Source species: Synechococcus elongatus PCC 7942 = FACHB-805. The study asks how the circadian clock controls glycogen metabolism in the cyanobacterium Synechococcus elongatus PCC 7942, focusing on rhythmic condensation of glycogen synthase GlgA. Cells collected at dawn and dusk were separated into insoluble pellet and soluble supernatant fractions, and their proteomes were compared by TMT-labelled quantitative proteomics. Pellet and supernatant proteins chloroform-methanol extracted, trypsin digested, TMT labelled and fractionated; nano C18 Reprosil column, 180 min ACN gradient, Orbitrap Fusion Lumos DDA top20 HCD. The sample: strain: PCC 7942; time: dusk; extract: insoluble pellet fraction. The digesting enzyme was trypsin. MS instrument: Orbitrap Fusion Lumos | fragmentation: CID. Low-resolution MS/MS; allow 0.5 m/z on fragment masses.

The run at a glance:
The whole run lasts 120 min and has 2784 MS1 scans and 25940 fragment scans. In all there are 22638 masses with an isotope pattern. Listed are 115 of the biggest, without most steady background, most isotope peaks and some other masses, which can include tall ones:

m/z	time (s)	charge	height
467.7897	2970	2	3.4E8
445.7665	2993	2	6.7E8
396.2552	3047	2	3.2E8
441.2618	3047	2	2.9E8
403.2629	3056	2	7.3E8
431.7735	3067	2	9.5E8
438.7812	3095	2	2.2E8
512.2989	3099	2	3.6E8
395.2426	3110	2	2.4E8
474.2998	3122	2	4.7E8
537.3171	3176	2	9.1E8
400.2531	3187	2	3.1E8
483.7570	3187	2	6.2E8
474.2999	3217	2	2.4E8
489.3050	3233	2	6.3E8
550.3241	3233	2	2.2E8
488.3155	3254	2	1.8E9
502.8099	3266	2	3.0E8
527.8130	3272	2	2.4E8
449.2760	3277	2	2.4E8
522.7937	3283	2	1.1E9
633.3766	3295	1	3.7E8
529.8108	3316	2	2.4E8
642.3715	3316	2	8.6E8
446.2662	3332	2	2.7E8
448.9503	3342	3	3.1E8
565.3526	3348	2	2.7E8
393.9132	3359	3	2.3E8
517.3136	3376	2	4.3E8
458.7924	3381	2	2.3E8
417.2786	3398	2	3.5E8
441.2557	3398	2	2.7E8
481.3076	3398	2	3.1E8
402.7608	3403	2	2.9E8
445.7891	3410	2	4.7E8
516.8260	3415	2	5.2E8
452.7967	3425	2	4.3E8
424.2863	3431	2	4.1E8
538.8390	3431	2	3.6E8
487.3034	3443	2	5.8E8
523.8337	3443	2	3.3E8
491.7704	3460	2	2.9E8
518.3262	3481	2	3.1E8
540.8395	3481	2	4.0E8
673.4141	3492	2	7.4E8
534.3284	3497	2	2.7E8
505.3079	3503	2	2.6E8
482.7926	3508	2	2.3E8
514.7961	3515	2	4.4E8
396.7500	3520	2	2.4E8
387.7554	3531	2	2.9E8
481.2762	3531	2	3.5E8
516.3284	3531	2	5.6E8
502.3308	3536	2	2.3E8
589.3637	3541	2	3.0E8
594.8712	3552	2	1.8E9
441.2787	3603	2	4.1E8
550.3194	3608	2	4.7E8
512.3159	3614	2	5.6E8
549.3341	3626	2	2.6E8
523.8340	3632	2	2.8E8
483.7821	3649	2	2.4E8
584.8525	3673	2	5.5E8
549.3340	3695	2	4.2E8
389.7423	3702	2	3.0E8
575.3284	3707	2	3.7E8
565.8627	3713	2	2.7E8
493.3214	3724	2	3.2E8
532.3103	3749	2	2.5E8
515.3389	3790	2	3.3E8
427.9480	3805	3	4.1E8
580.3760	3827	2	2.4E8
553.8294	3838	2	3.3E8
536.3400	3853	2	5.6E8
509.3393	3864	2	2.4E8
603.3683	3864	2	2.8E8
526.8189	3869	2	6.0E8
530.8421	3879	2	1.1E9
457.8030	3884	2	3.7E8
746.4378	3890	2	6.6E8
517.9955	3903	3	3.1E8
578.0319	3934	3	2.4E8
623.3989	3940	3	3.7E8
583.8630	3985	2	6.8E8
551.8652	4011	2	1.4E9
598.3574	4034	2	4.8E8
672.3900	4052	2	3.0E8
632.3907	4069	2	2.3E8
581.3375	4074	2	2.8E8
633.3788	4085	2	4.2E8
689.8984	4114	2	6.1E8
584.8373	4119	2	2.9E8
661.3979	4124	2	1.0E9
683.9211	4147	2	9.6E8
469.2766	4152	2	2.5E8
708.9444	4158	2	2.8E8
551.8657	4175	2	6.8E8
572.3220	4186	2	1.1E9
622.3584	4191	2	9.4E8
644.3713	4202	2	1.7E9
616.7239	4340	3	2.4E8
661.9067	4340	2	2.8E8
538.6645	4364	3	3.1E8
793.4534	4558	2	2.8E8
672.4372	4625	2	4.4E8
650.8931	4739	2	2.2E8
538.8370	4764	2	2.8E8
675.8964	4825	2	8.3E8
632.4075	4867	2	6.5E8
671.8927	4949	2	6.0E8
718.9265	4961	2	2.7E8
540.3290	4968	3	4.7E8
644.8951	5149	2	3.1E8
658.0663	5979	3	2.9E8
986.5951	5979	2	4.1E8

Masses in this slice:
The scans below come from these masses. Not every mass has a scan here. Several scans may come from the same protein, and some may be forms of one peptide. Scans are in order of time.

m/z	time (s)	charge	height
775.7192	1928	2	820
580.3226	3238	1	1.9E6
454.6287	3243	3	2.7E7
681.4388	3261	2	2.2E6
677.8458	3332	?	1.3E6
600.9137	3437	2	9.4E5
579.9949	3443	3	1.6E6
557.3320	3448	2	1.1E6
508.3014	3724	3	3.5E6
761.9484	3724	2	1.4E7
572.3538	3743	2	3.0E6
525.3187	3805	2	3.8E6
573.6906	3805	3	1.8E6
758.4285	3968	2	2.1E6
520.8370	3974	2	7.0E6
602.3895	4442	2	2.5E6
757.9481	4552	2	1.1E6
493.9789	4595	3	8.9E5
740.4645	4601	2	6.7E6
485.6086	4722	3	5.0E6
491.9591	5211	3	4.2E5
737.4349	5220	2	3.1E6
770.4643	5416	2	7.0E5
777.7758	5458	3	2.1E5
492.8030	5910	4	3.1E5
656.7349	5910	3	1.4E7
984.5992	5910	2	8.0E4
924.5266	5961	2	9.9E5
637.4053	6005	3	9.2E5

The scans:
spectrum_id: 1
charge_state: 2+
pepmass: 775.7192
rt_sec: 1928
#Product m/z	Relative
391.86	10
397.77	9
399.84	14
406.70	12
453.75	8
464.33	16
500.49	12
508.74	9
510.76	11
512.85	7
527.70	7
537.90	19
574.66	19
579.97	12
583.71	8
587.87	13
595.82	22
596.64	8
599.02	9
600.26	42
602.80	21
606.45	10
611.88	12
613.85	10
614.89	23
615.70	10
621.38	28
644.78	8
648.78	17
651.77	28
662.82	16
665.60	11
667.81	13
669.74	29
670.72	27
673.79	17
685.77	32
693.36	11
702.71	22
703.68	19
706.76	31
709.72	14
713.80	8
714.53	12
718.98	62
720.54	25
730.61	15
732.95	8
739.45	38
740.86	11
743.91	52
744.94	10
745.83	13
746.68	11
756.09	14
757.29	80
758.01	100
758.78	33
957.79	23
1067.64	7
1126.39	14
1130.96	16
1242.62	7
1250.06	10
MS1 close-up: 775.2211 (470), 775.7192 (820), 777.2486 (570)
Peptide: not identified

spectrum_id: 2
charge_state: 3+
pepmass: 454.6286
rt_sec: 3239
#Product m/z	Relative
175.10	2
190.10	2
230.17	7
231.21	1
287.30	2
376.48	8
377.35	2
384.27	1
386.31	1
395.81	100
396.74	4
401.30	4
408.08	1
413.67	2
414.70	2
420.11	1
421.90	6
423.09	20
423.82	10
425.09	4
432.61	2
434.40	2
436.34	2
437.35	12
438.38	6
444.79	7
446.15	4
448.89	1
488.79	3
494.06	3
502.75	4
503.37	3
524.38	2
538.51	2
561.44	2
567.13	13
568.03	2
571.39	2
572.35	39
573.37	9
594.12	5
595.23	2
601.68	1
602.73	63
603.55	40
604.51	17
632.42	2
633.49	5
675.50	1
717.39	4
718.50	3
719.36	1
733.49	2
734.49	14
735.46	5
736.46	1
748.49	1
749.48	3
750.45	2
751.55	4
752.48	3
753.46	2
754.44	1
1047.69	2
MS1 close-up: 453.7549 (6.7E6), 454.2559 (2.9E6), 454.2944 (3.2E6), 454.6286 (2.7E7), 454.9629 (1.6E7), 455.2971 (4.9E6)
Peptide: [TMT6plex]-GVADGK[TMT6plex]K[TMT6plex] (confidence 95%)
Source protein: Small ribosomal subunit protein uS5 (rpsE, Q31L23)
Interpreted peaks: y3++ at 395.81; y5++ at 488.79; b6++ at 494.06; b4 at 572.35; b4 iso1 at 573.37

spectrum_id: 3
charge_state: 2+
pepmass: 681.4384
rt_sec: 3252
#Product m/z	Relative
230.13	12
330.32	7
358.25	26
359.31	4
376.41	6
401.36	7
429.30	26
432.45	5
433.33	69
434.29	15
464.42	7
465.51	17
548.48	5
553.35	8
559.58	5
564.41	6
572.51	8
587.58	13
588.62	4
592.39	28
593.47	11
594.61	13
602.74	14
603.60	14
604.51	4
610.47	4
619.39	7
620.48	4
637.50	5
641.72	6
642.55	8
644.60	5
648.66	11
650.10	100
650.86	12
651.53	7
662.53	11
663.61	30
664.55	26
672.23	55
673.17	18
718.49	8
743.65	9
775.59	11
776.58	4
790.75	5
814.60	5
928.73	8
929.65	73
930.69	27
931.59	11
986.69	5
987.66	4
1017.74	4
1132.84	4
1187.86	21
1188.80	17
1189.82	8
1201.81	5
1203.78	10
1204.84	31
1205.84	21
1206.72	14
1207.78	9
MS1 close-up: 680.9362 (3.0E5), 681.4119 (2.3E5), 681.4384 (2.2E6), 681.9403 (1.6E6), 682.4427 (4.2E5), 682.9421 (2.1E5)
Peptide: [TMT6plex]-K[TMT6plex]GVADGK[TMT6plex] (confidence 99%)
Source protein: Small ribosomal subunit protein uS5 (rpsE, Q31L23)
Interpreted peaks: y1-H2O at 358.25; y1 at 376.41; y2 at 433.33; y2 iso1 at 434.29; b5++ at 465.51; y3 at 548.48; a1 at 559.58; b1 at 587.58; b1 iso1 at 588.62; y4 at 619.39; b2 at 644.60; prec-H2O++ at 672.23; y5 at 718.49; b3 at 743.65; y6 at 775.59; y6 iso1 at 776.58; b4 at 814.60; b5 at 929.65; b5 iso1 at 930.69; b6 at 986.69

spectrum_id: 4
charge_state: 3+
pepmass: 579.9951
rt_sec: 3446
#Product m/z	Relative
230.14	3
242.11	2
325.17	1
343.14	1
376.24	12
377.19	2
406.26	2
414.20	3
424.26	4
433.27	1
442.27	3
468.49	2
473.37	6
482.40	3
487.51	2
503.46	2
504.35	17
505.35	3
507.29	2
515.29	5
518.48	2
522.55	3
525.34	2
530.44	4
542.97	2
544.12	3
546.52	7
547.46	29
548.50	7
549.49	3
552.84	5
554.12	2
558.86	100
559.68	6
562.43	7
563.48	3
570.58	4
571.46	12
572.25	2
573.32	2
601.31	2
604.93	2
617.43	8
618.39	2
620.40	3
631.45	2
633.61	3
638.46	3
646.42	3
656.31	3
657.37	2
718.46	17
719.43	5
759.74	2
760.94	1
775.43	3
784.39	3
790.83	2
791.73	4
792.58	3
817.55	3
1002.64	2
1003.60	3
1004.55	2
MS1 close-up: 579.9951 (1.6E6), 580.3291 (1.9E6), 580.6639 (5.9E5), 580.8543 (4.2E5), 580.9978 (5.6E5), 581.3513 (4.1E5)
Peptide: [TMT6plex]-RPGM[Oxidation]YIGSTGPK[TMT6plex] (confidence 90%)
Source protein: DNA gyrase subunit B (SEB0035, Q8GIT7)
Interpreted peaks: y1 at 376.24; y1 iso1 at 377.19; y2 at 473.37; b6++ at 482.40; y3 at 530.44; b9++ at 604.93; y5 at 718.46; y5 iso1 at 719.43; y6 at 775.43

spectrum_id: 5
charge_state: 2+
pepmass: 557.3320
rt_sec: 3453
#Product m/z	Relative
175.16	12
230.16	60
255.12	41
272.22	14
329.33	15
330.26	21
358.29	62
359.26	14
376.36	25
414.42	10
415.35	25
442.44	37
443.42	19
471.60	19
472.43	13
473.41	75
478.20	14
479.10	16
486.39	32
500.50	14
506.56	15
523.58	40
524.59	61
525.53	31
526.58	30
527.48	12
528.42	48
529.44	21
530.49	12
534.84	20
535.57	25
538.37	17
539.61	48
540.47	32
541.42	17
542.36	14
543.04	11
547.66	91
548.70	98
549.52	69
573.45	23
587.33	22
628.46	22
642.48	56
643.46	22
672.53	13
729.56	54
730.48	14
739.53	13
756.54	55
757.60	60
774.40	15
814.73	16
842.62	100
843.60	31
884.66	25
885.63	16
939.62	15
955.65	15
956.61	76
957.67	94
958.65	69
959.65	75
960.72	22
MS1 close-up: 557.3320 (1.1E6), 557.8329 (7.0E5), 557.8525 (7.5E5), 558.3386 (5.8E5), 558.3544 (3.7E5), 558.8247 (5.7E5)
Peptide: [TMT6plex]-QIGGGSPLR (confidence 99%)
Source protein: Ferrochelatase (hemH, Q31S00)
Interpreted peaks: y1 at 175.16; a1 at 330.26; b1 at 358.29; b1 iso1 at 359.26; a3 at 500.50; b3 at 528.42; y5 at 529.44; prec-H2O++ at 548.70; b5 at 642.48; y7 at 643.46; b6 at 729.56; b6 iso1 at 730.48; y8-NH3 at 739.53; y8 at 756.54; b8 at 939.62

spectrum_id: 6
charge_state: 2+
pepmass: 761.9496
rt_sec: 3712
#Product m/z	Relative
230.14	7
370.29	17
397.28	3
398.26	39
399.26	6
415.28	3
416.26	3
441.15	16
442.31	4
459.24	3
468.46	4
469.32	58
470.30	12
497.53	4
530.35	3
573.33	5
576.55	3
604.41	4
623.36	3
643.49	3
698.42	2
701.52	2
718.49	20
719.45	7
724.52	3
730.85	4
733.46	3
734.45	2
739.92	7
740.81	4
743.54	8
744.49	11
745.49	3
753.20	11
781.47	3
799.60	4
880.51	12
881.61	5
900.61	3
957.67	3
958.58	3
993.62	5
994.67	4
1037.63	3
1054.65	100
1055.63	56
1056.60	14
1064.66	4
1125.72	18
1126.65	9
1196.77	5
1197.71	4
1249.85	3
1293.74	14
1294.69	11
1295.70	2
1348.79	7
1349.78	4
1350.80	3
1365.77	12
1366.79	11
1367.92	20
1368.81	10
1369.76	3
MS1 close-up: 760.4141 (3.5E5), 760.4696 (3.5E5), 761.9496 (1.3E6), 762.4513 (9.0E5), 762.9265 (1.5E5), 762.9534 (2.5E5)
Peptide: [TMT6plex]-PAAPGTGVIAGGAVR (confidence 99%)
Source protein: Small ribosomal subunit protein uS5 (rpsE, Q31L23)
Interpreted peaks: a2 at 370.29; b2 at 398.26; b2 iso1 at 399.26; y5 at 459.24; b3 at 469.32; b3 iso1 at 470.30; y6 at 530.35; b5 at 623.36; y7 at 643.49; b6 at 724.52; prec-H2O++ at 753.20; b7 at 781.47; y9 at 799.60; b8 at 880.51; b8 iso1 at 881.61; y10 at 900.61; y11 at 957.67; y11 iso1 at 958.58; b9 at 993.62; b9 iso1 at 994.67; y12-NH3 at 1037.63; y12 at 1054.65; y12 iso1 at 1055.63; b10 at 1064.66; y13 at 1125.72; y13 iso1 at 1126.65; y14 at 1196.77; y14 iso1 at 1197.71; b13 at 1249.85; b14 at 1348.79; b14 iso1 at 1349.78

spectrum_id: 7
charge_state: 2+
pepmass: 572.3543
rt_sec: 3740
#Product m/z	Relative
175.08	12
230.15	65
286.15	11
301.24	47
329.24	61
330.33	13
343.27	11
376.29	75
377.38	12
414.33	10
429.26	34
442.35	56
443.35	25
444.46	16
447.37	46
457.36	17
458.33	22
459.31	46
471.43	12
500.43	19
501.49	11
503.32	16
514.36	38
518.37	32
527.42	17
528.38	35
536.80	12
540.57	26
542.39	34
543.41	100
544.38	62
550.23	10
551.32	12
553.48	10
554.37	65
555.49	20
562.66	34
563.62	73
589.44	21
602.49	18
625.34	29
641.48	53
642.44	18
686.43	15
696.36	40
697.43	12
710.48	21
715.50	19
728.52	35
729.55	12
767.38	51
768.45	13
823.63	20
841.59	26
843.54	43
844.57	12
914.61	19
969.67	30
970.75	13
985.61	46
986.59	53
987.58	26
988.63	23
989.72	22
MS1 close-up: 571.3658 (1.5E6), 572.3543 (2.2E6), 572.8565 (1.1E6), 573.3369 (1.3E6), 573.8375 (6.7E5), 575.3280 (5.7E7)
Peptide: [TMT6plex]-AQIVSLQR (confidence 99%)
Source protein: ATPase (Synpcc7942_0960, Q31PM9)
Interpreted peaks: y1 at 175.08; y2-NH3 at 286.15; b1 at 301.24; b2 at 429.26; y4 at 503.32; a3 at 514.36; b3 at 542.39; prec-H2O++ at 563.62; y5 at 602.49; b4 at 641.48; b4 iso1 at 642.44; b5-H2O at 710.48; y6 at 715.50; b5 at 728.52; b5 iso1 at 729.55; b6-H2O at 823.63; b6 at 841.59; y7 at 843.54; y7 iso1 at 844.57; b7 at 969.67; b7 iso1 at 970.75

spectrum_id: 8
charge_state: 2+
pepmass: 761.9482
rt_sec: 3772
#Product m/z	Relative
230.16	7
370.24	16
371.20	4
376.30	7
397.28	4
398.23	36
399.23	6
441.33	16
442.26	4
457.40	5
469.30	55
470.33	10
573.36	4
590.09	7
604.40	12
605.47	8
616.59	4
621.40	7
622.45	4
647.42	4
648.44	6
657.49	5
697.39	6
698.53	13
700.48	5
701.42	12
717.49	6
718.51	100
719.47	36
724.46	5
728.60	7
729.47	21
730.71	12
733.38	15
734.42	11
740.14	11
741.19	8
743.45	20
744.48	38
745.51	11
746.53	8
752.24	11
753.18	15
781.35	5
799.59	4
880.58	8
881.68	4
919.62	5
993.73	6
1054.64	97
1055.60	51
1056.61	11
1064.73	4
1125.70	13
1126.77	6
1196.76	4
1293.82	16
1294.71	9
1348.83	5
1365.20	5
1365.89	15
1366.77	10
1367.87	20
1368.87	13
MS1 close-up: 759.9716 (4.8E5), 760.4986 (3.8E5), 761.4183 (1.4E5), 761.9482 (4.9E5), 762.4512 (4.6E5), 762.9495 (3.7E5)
Same precursor as scan 6. The peaks in common include scan 6's b8, b9, b10, b14, y9, y12, y13 and y14.
Peptide: [TMT6plex]-PAAPGTGVIAGGAVR (confidence 99%)
Source protein: Small ribosomal subunit protein uS5 (rpsE, Q31L23)
Interpreted peaks: a2 at 370.24; b2 at 398.23; b2 iso1 at 399.23; a3 or y5-H2O at 441.33; b3 at 469.30; b3 iso1 at 470.33; b6 at 724.46; prec-H2O++ at 753.18; y9 at 799.59; b8 at 880.58; b8 iso1 at 881.68; b9 at 993.73; y12 at 1054.64; y12 iso1 at 1055.60; b10 at 1064.73; y13 at 1125.70; y13 iso1 at 1126.77; y14 at 1196.76; b14 at 1348.83

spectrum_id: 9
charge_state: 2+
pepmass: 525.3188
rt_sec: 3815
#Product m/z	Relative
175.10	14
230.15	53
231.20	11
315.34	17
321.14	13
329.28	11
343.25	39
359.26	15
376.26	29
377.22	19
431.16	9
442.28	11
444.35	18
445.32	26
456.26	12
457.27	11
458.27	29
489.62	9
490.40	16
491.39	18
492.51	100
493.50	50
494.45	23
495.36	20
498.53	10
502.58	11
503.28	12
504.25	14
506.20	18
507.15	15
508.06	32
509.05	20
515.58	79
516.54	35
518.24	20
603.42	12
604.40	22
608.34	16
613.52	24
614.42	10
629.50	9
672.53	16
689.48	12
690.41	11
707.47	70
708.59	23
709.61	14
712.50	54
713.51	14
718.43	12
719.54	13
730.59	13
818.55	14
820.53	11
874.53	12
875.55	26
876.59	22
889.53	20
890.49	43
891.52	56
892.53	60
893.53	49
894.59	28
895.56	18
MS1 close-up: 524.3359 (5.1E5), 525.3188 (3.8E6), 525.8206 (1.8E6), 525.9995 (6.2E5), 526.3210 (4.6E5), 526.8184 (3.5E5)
Peptide: [TMT6plex]-LVGNVYR (confidence 95%)
Source protein: magnesium chelatase (Synpcc7942_2137, Q31LA2)
Interpreted peaks: y1 at 175.10; a1 at 315.34; y2-NH3 at 321.14; b1 at 343.25; b2 at 442.28; y5 at 608.34; b4 at 613.52; b4 iso1 at 614.42; y6 at 707.47; y6 iso1 at 708.59; b5 at 712.50; b5 iso1 at 713.51; b6 at 875.55

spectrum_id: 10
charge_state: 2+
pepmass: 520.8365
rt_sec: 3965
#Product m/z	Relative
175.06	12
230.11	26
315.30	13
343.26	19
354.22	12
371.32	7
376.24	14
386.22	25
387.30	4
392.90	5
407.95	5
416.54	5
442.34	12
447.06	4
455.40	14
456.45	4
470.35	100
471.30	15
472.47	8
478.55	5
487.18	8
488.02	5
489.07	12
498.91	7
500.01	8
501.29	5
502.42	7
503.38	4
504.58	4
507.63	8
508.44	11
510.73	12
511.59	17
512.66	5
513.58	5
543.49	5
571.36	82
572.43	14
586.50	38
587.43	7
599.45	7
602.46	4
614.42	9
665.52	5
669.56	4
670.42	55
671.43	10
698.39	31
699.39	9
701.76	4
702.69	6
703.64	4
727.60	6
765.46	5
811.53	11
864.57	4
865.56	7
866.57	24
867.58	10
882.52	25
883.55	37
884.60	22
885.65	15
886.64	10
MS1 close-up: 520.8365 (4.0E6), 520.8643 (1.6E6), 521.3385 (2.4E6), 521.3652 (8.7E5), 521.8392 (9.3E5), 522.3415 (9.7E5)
Peptide: [TMT6plex]-IVEVPVR (confidence 99%)
Source protein: Probable glycosyltransferase (SEE0026, Q8KPR8)
Interpreted peaks: y1 at 175.06; a1 at 315.30; b1 at 343.26; y3-NH3 at 354.22; y3 at 371.32; b2 at 442.34; y4 at 470.35; y4 iso1 at 471.30; a3 at 543.49; b3 at 571.36; b3 iso1 at 572.43; y5 at 599.45; b4 at 670.42; b4 iso1 at 671.43; y6 at 698.39; y6 iso1 at 699.39; b6 at 866.57; b6 iso1 at 867.58

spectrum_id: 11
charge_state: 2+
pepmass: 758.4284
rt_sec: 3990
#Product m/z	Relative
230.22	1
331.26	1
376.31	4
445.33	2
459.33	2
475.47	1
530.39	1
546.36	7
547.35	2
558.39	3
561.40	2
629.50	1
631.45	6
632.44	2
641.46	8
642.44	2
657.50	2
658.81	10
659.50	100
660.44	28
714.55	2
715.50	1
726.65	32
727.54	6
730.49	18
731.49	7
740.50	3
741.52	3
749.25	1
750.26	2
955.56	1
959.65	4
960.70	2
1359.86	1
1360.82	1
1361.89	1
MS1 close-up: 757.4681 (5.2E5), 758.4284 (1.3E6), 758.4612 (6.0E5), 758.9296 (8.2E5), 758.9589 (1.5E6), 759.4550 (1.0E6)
Peptide: [TMT6plex]-LAM[Oxidation]PGLNTLANR (confidence 90%)
Source protein: Probable glycosyltransferase (SEE0026, Q8KPR8)
Interpreted peaks: b4-NH3 at 641.46; b4-NH3 iso1 at 642.44; b4 at 658.81; prec-NH3++ at 750.26

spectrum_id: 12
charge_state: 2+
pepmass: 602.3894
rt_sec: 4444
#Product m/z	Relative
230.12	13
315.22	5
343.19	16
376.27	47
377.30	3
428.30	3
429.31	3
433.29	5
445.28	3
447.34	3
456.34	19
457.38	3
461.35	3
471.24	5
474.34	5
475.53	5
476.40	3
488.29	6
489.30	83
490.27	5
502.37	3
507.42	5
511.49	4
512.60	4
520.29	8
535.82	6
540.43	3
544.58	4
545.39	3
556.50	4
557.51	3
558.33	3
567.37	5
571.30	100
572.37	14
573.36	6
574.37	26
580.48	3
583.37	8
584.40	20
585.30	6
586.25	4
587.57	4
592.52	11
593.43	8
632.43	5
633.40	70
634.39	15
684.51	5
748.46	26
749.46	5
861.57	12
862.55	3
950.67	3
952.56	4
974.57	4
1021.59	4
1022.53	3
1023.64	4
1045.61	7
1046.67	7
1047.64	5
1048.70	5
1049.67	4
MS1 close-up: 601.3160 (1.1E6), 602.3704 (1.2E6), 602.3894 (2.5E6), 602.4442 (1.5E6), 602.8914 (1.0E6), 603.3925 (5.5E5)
Peptide: [TMT6plex]-LIN[Deamidated]LSGK[TMT6plex] (confidence 99%)
Source protein: Photosystem II CP43 reaction center protein (psbC, P11004)
Interpreted peaks: a1 at 315.22; b1 at 343.19; y1 at 376.27; y1 iso1 at 377.30; a2 at 428.30; y2 at 433.29; b2 at 456.34; b2 iso1 at 457.38; y3-H2O at 502.37; y3 at 520.29; b3 at 571.30; b3 iso1 at 572.37; y4 at 633.40; y4 iso1 at 634.39; b4 at 684.51; y5 at 748.46; y5 iso1 at 749.46; y6 at 861.57; y6 iso1 at 862.55

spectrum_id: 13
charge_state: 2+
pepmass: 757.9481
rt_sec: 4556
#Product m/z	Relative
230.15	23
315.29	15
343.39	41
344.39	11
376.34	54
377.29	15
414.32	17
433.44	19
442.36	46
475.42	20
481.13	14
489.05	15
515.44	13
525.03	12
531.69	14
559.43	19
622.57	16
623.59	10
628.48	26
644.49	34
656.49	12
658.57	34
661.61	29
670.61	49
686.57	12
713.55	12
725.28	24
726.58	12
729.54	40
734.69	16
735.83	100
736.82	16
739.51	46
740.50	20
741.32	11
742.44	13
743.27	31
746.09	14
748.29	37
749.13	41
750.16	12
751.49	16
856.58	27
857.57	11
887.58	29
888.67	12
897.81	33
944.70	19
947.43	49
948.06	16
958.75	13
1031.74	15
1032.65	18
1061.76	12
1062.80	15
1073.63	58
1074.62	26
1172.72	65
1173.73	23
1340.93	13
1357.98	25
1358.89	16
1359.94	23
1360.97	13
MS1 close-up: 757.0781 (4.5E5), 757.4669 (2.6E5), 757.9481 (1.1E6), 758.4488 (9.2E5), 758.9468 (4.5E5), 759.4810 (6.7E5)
Peptide: [TMT6plex]-IVWQTSPSLVR (confidence 99%)
Source protein: TPR repeat (Synpcc7942_0208, Q31RS9)
Interpreted peaks: a1 at 315.29; b1 at 343.39; a2 at 414.32; b2 at 442.36; b3 at 628.48; y6 at 658.57; b4-NH3 at 739.51; b4-NH3 iso1 at 740.50; y7-NH3 at 742.44; prec-H2O++ at 749.13; y8 at 887.58; y8 iso1 at 888.67; b6 at 944.70; y9 at 1073.63; y9 iso1 at 1074.62; y10 at 1172.72; y10 iso1 at 1173.73; b10 at 1340.93

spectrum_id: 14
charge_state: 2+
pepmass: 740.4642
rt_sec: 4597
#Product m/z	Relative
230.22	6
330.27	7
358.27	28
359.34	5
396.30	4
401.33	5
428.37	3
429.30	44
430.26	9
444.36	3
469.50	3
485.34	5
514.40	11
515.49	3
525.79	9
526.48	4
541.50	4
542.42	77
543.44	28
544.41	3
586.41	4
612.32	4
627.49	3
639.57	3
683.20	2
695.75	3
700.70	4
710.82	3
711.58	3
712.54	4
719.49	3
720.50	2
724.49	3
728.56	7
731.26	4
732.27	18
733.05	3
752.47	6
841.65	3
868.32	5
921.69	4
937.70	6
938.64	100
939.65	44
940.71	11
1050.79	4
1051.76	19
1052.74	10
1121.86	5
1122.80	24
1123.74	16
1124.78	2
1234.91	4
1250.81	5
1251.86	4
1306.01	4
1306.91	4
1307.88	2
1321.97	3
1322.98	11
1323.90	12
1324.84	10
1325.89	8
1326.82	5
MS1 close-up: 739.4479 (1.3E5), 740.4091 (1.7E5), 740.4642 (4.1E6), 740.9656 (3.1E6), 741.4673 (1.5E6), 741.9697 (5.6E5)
Peptide: [TMT6plex]-QALPLGQLAIAR (confidence 99%)
Source protein: TPR repeat (Synpcc7942_0926, Q31PR3)
Interpreted peaks: a1 at 330.27; b1 at 358.27; y3 at 359.34; a2 at 401.33; b2 at 429.30; a3 at 514.40; b3 at 542.42; y5 at 543.44; y5 iso1 at 544.41; b4 at 639.57; a5 at 724.49; y7 at 728.56; b5 at 752.47; y8 at 841.65; y9-NH3 at 921.69; b7 at 937.70; y9 at 938.64; y9 iso1 at 939.65; b8 at 1050.79; y10 at 1051.76; y10 iso1 at 1052.74; b9 at 1121.86; y11 at 1122.80; y11 iso1 at 1123.74; b10 at 1234.91; b11 at 1306.01; b11 iso1 at 1306.91

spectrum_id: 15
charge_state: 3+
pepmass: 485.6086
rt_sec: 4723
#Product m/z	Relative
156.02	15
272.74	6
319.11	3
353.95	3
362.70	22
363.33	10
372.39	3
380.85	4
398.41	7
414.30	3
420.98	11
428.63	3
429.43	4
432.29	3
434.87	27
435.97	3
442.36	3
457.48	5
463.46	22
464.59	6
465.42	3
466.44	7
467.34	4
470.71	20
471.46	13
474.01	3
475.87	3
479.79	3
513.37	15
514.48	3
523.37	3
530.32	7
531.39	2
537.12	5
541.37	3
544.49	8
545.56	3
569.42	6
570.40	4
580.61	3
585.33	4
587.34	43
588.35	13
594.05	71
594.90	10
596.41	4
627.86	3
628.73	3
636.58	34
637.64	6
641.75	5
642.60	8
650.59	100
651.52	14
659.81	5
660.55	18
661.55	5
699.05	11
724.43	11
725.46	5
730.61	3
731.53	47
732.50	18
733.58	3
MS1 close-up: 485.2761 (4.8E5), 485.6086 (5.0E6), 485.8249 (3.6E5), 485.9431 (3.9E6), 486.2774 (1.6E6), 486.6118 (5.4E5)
Peptide: [TMT6plex]-VLAFAHGFNIH (confidence 99%)
Source protein: Ketol-acid reductoisomerase (NADP(+)) (ilvC, Q31MY7)
Interpreted peaks: y1 at 156.02; y6++ at 362.70; b6++ at 434.87; b2 at 442.36; b7++ at 463.46; b3 at 513.37; b3 iso1 at 514.48; y4 at 530.32; y4 iso1 at 531.39; y5 at 587.34; y5 iso1 at 588.35; b9++ at 594.05; b10++ at 650.59; b4 at 660.55; b4 iso1 at 661.55; y6 at 724.43; y6 iso1 at 725.46; b5 at 731.53; b5 iso1 at 732.50

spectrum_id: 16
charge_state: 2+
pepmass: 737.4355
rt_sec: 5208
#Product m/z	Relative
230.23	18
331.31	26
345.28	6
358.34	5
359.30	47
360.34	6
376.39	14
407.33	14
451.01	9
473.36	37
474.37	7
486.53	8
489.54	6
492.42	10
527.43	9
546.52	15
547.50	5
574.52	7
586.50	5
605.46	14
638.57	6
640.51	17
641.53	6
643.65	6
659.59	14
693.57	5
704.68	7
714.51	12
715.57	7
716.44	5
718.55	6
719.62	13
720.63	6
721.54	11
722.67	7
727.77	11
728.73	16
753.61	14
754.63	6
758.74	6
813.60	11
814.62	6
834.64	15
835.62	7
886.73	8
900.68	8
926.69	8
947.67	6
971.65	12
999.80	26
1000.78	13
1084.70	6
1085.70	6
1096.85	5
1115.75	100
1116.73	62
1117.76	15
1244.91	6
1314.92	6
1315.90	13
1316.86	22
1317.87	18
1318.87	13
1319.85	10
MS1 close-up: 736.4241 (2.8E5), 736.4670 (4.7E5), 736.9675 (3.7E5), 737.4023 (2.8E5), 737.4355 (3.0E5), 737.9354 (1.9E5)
Peptide: [TMT6plex]-EPAILFALGSAR (confidence 99%)
Source protein: TPR repeat (Synpcc7942_0531, Q31QV6)
Interpreted peaks: a1 at 331.31; b1 at 359.30; b1 iso1 at 360.34; b3 at 527.43; y6 at 574.52; b4 at 640.51; b4 iso1 at 641.53; y7 at 721.54; y7 iso1 at 722.67; prec-H2O++ at 728.73; b5 at 753.61; b5 iso1 at 754.63; y8 at 834.64; y8 iso1 at 835.62; b6 at 900.68; y9 at 947.67; b7 at 971.65; b8 at 1084.70; y11 at 1115.75; y11 iso1 at 1116.73

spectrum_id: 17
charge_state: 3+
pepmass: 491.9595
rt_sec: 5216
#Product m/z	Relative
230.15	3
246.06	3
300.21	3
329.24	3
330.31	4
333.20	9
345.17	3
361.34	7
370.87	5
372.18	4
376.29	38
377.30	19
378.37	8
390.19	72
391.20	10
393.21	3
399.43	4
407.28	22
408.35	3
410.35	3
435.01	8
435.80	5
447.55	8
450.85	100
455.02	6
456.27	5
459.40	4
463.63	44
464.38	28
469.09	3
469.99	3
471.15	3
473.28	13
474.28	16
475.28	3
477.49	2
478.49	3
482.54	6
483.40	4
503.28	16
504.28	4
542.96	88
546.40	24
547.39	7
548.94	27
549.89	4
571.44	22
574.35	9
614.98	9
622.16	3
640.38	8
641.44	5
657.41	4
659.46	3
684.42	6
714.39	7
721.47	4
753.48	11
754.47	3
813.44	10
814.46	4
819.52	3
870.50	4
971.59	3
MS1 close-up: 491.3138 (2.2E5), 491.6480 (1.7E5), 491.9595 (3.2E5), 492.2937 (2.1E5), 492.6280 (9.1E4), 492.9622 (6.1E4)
The same neutral mass as scan 16, in a different charge state and at about the same time. Shared peaks include scan 16's b4, b5, b7, y6 and y7.
Peptide: [TMT6plex]-EPAILFALGSAR (confidence 99%)
Source protein: TPR repeat (Synpcc7942_0531, Q31QV6)
Interpreted peaks: y2 at 246.06; y3 at 333.20; y7++ at 361.34; y4-H2O at 372.18; y4 at 390.19; y4 iso1 at 391.20; b6++ at 450.85; y9++ at 474.28; y5 at 503.28; y5 iso1 at 504.28; b8++ at 542.96; b9++ at 571.44; y6 at 574.35; b10++ at 614.98; b4 at 640.38; y7 at 721.47; b5 at 753.48; b5 iso1 at 754.47; b7 at 971.59

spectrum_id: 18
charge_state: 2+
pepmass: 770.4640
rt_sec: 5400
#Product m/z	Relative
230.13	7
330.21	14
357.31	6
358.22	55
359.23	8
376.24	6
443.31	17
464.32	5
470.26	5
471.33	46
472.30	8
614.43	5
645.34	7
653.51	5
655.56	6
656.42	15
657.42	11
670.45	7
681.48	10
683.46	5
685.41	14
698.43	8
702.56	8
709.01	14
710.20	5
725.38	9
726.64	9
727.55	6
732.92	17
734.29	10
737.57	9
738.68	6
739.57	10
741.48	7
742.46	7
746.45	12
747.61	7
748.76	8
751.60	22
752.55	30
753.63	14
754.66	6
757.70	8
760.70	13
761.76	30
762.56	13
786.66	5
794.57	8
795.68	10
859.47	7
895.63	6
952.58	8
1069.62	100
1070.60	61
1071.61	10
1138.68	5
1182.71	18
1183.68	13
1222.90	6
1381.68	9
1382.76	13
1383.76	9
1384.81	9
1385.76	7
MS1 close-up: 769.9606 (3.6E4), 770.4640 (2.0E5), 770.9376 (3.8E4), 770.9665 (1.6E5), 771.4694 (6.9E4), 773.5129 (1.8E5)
Peptide: [TMT6plex]-QIPLLTGWINR (confidence 99%)
Source protein: Probable glycosyltransferase (SEE0026, Q8KPR8)
Interpreted peaks: a1 at 330.21; b1 at 358.22; b1 iso1 at 359.23; a2 at 443.31; b2 at 471.33; b2 iso1 at 472.30; y5 at 645.34; a4 at 653.51; b4 at 681.48; y6 at 746.45; y6 iso1 at 747.61; prec-H2O++ at 761.76; b5 at 794.57; y7 at 859.47; b6 at 895.63; b7 at 952.58; y9 at 1069.62; y9 iso1 at 1070.60; b8 at 1138.68; y10 at 1182.71; y10 iso1 at 1183.68

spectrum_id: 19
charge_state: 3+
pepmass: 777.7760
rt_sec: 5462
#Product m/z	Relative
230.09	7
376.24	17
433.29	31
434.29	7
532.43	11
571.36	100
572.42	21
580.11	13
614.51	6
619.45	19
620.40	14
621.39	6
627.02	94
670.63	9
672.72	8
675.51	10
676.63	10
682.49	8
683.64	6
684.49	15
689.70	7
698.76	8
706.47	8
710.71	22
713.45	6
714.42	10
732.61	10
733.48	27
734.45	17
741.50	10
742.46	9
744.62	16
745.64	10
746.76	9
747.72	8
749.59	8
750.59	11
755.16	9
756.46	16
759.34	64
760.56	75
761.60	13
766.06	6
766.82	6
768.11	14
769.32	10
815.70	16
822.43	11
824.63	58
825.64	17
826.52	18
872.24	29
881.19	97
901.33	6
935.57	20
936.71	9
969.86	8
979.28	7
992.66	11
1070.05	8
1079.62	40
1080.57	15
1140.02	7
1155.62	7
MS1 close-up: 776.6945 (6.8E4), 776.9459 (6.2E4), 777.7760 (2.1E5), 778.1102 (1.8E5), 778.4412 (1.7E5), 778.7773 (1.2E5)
Peptide: [TMT6plex]-FVAQFIGSPPM[Oxidation]NLIPVTVR (confidence 90%)
Source protein: ATPase (Synpcc7942_0960, Q31PM9)
Interpreted peaks: y5 at 571.36; y5 iso1 at 572.42; b9-H2O++ at 580.11; y11++ at 627.02; y12++ at 670.63; b4 at 675.51; y6 at 684.49; y13++ at 698.76; b12++ at 768.11; b13-H2O++ at 815.70; b5 at 822.43; b13++ at 824.63; b14-H2O++ at 872.24; b14++ at 881.19; b6 at 935.57; b6 iso1 at 936.71; b16++ at 979.28; b7 at 992.66; b18-H2O++ at 1070.05; b8 at 1079.62; b8 iso1 at 1080.57; y10 at 1155.62

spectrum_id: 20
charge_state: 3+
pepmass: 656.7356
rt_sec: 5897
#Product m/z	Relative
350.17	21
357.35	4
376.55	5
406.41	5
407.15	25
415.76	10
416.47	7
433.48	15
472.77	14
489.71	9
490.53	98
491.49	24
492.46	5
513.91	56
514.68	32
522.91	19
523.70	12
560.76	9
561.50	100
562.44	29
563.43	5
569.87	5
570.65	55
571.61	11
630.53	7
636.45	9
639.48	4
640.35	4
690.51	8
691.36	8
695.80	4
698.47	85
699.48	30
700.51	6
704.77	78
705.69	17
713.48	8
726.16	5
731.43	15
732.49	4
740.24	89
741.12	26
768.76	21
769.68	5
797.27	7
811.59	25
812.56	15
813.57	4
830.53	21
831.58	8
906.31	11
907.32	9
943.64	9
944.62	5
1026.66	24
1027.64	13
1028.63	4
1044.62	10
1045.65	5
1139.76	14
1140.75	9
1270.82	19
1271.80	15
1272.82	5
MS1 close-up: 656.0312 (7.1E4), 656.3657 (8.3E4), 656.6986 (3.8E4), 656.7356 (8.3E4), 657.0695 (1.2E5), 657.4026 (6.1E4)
Peptide: [TMT6plex]-SALETVLTILHAGGK[TMT6plex] (confidence 99%)
Source protein: DNA gyrase subunit B (SEB0035, Q8GIT7)
Interpreted peaks: y6++ at 406.41; b6++ at 415.76; y2 at 433.48; b7++ at 472.77; y3 at 490.53; y3 iso1 at 491.49; b8++ at 522.91; y4 at 561.50; y4 iso1 at 562.44; y9++ at 569.87; b4 at 630.53; y5 at 698.47; y5 iso1 at 699.48; b11++ at 704.77; b5-H2O at 713.48; b5 at 731.43; b5 iso1 at 732.49; b12++ at 740.24; b13++ at 768.76; b14++ at 797.27; y6 at 811.59; b6 at 830.53; b6 iso1 at 831.58; b7 at 943.64; b7 iso1 at 944.62; b8-H2O at 1026.66; b8-H2O iso1 at 1027.64; b8 at 1044.62; b8 iso1 at 1045.65; b9-H2O at 1139.76; b9-H2O iso1 at 1140.75; b10 at 1270.82; b10 iso1 at 1271.80

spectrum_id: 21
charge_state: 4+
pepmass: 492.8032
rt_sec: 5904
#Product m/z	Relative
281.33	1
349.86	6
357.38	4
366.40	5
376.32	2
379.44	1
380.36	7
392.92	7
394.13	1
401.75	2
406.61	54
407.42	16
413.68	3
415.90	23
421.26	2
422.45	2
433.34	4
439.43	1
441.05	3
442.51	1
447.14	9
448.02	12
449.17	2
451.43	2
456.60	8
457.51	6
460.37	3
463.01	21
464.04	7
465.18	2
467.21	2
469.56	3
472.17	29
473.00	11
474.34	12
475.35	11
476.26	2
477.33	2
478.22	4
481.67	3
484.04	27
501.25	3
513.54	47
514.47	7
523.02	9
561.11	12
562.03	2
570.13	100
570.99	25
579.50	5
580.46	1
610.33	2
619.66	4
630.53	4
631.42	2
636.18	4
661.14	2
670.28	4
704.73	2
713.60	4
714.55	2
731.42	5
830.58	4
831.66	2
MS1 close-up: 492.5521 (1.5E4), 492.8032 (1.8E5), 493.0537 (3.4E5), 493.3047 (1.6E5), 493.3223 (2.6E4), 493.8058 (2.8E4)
The same neutral mass as scan 20, in a different charge state and at about the same time. Recurring here: that scan's b4, b5, b6, b6++, b8++, y2, y6++ and y9++.
Peptide: [TMT6plex]-SALETVLTILHAGGK[TMT6plex] (confidence 99%)
Source protein: DNA gyrase subunit B (SEB0035, Q8GIT7)
Interpreted peaks: y6++ at 406.61; b6++ at 415.90; y2 at 433.34; y11+++ at 447.14; y7++ at 463.01; b7++ or y3-H2O at 472.17; b3 at 501.25; y8++ at 513.54; b8++ at 523.02; y4 or y9-H2O++ at 561.11; y9++ at 570.13; b9++ at 579.50; b4 at 630.53; b4 iso1 at 631.42; b5 at 731.42; b6 at 830.58; b6 iso1 at 831.66

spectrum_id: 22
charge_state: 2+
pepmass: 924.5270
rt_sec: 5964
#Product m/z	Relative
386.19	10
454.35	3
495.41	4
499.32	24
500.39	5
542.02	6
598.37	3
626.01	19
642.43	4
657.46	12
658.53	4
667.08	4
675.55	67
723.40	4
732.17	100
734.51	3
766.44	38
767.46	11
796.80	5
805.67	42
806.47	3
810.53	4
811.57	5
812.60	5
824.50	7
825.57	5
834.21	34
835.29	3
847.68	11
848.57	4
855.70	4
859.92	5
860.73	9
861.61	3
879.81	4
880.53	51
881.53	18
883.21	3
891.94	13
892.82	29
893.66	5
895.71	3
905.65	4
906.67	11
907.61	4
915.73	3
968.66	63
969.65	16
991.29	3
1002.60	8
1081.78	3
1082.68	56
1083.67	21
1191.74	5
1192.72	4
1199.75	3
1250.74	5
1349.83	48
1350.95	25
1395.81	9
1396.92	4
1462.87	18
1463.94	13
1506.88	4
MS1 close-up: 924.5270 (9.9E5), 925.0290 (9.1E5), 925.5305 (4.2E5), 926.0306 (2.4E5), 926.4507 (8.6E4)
Peptide: [TMT6plex]-IISNPTLNPAVIFGY (confidence 99%)
Source protein: Photosystem II CP43 reaction center protein (psbC, P11004)
Interpreted peaks: y3 at 386.19; y4 at 499.32; y4 iso1 at 500.39; y5 at 598.37; b4 at 657.46; b4 iso1 at 658.53; y7 at 766.44; y7 iso1 at 767.46; b6 at 855.70; y8 at 880.53; y8 iso1 at 881.53; prec-H2O++ at 915.73; b7 at 968.66; b7 iso1 at 969.65; b8 at 1082.68; b8 iso1 at 1083.67; y11 at 1191.74; y11 iso1 at 1192.72; b10 at 1250.74; b11 at 1349.83; b11 iso1 at 1350.95; b12 at 1462.87; b12 iso1 at 1463.94

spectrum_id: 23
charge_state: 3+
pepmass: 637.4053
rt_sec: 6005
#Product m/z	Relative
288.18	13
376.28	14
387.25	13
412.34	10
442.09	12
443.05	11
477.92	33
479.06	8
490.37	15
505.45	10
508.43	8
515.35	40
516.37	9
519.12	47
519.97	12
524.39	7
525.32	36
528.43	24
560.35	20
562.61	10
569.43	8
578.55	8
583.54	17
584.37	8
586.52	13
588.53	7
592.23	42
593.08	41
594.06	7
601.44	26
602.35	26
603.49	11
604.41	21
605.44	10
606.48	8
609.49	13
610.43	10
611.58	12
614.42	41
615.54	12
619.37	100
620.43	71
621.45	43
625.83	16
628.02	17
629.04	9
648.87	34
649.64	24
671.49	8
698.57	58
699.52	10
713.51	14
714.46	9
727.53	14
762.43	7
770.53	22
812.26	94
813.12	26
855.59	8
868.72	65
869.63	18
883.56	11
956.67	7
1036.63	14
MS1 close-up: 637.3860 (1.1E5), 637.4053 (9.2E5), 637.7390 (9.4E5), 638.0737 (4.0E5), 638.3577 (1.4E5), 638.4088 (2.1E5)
Peptide: [TMT6plex]-SQLLVLATQLVQVLR (confidence 99%)
Source protein: CheA signal transduction histidine kinases, no good domain identification (Synpcc7942_1125, Q31P64)
Interpreted peaks: y2 at 288.18; y3 at 387.25; b7++ at 477.92; y4 at 515.35; y4 iso1 at 516.37; b8++ at 528.43; b9-H2O++ at 583.54; b9++ at 592.23; y5 at 614.42; y5 iso1 at 615.54; b10++ at 648.87; b4 at 671.49; b11++ at 698.57; y6 at 727.53; b12++ at 762.43; b5 at 770.53; b13++ at 812.26; y7 at 855.59; b14++ at 868.72; b6 at 883.56; y8 at 956.67

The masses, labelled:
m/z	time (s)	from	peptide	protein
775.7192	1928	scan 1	unknown	-
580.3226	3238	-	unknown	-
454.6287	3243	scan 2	[TMT6plex]-GVADGK[TMT6plex]K[TMT6plex]	rpsE
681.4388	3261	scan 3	[TMT6plex]-K[TMT6plex]GVADGK[TMT6plex]	rpsE
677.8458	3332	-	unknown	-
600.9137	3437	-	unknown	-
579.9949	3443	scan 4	[TMT6plex]-RPGM[Oxidation]YIGSTGPK[TMT6plex]	DNA gyrase subunit B (Q8GIT7)
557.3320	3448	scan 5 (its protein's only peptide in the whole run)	[TMT6plex]-QIGGGSPLR	hemH (rests on one peptide)
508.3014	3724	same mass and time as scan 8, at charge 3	[TMT6plex]-PAAPGTGVIAGGAVR	rpsE
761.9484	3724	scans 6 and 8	[TMT6plex]-PAAPGTGVIAGGAVR	rpsE
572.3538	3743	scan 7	[TMT6plex]-AQIVSLQR	ATPase (Q31PM9)
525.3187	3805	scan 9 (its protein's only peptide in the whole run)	[TMT6plex]-LVGNVYR	magnesium chelatase (Q31LA2) (rests on one peptide)
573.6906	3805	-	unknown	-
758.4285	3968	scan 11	[TMT6plex]-LAM[Oxidation]PGLNTLANR	Probable glycosyltransferase (Q8KPR8)
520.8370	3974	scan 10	[TMT6plex]-IVEVPVR	Probable glycosyltransferase (Q8KPR8)
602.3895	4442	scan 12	[TMT6plex]-LIN[Deamidated]LSGK[TMT6plex]	psbC
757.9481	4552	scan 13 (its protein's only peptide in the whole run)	[TMT6plex]-IVWQTSPSLVR	TPR repeat (Q31RS9) (rests on one peptide)
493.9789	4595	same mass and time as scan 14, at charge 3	[TMT6plex]-QALPLGQLAIAR	TPR repeat (Q31PR3)
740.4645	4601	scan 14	[TMT6plex]-QALPLGQLAIAR	TPR repeat (Q31PR3)
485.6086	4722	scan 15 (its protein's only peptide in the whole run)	[TMT6plex]-VLAFAHGFNIH	ilvC (rests on one peptide)
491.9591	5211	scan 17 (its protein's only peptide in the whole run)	[TMT6plex]-EPAILFALGSAR	TPR repeat (Q31QV6) (rests on one peptide)
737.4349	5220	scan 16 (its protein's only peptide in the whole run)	[TMT6plex]-EPAILFALGSAR	TPR repeat (Q31QV6) (rests on one peptide)
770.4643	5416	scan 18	[TMT6plex]-QIPLLTGWINR	Probable glycosyltransferase (Q8KPR8)
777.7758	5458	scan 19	[TMT6plex]-FVAQFIGSPPM[Oxidation]NLIPVTVR	ATPase (Q31PM9)
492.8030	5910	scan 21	[TMT6plex]-SALETVLTILHAGGK[TMT6plex]	DNA gyrase subunit B (Q8GIT7)
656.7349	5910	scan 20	[TMT6plex]-SALETVLTILHAGGK[TMT6plex]	DNA gyrase subunit B (Q8GIT7)
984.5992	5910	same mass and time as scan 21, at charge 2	[TMT6plex]-SALETVLTILHAGGK[TMT6plex]	DNA gyrase subunit B (Q8GIT7)
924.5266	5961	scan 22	[TMT6plex]-IISNPTLNPAVIFGY	psbC
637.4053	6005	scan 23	[TMT6plex]-SQLLVLATQLVQVLR	CheA signal transduction histidine kinases, no good domain identification (Q31P64)

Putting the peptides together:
- Scans 2, 3, 6 and 8: 3 peptides of Small ribosomal subunit protein uS5 (rpsE, Q31L23). These scans cover residues 76-83 and 113-127 of its 180 residues.
- Scans 4, 20 and 21: 2 peptides of DNA gyrase subunit B (SEB0035, Q8GIT7). These scans cover residues 22-33 and 88-102 of its 645 residues.
- Scans 7 and 19: 2 peptides of ATPase (Synpcc7942_0960, Q31PM9). These scans cover residues 229-236 and 284-302 of its 417 residues.
- Scans 10, 11 and 18: 3 peptides of Probable glycosyltransferase (SEE0026, Q8KPR8). These scans cover residues 198-208, 363-374 and 435-441 of its 476 residues.
- Scans 12 and 22: 2 peptides of Photosystem II CP43 reaction center protein (psbC, P11004). These scans cover residues 30-36 and 186-200 of its 461 residues.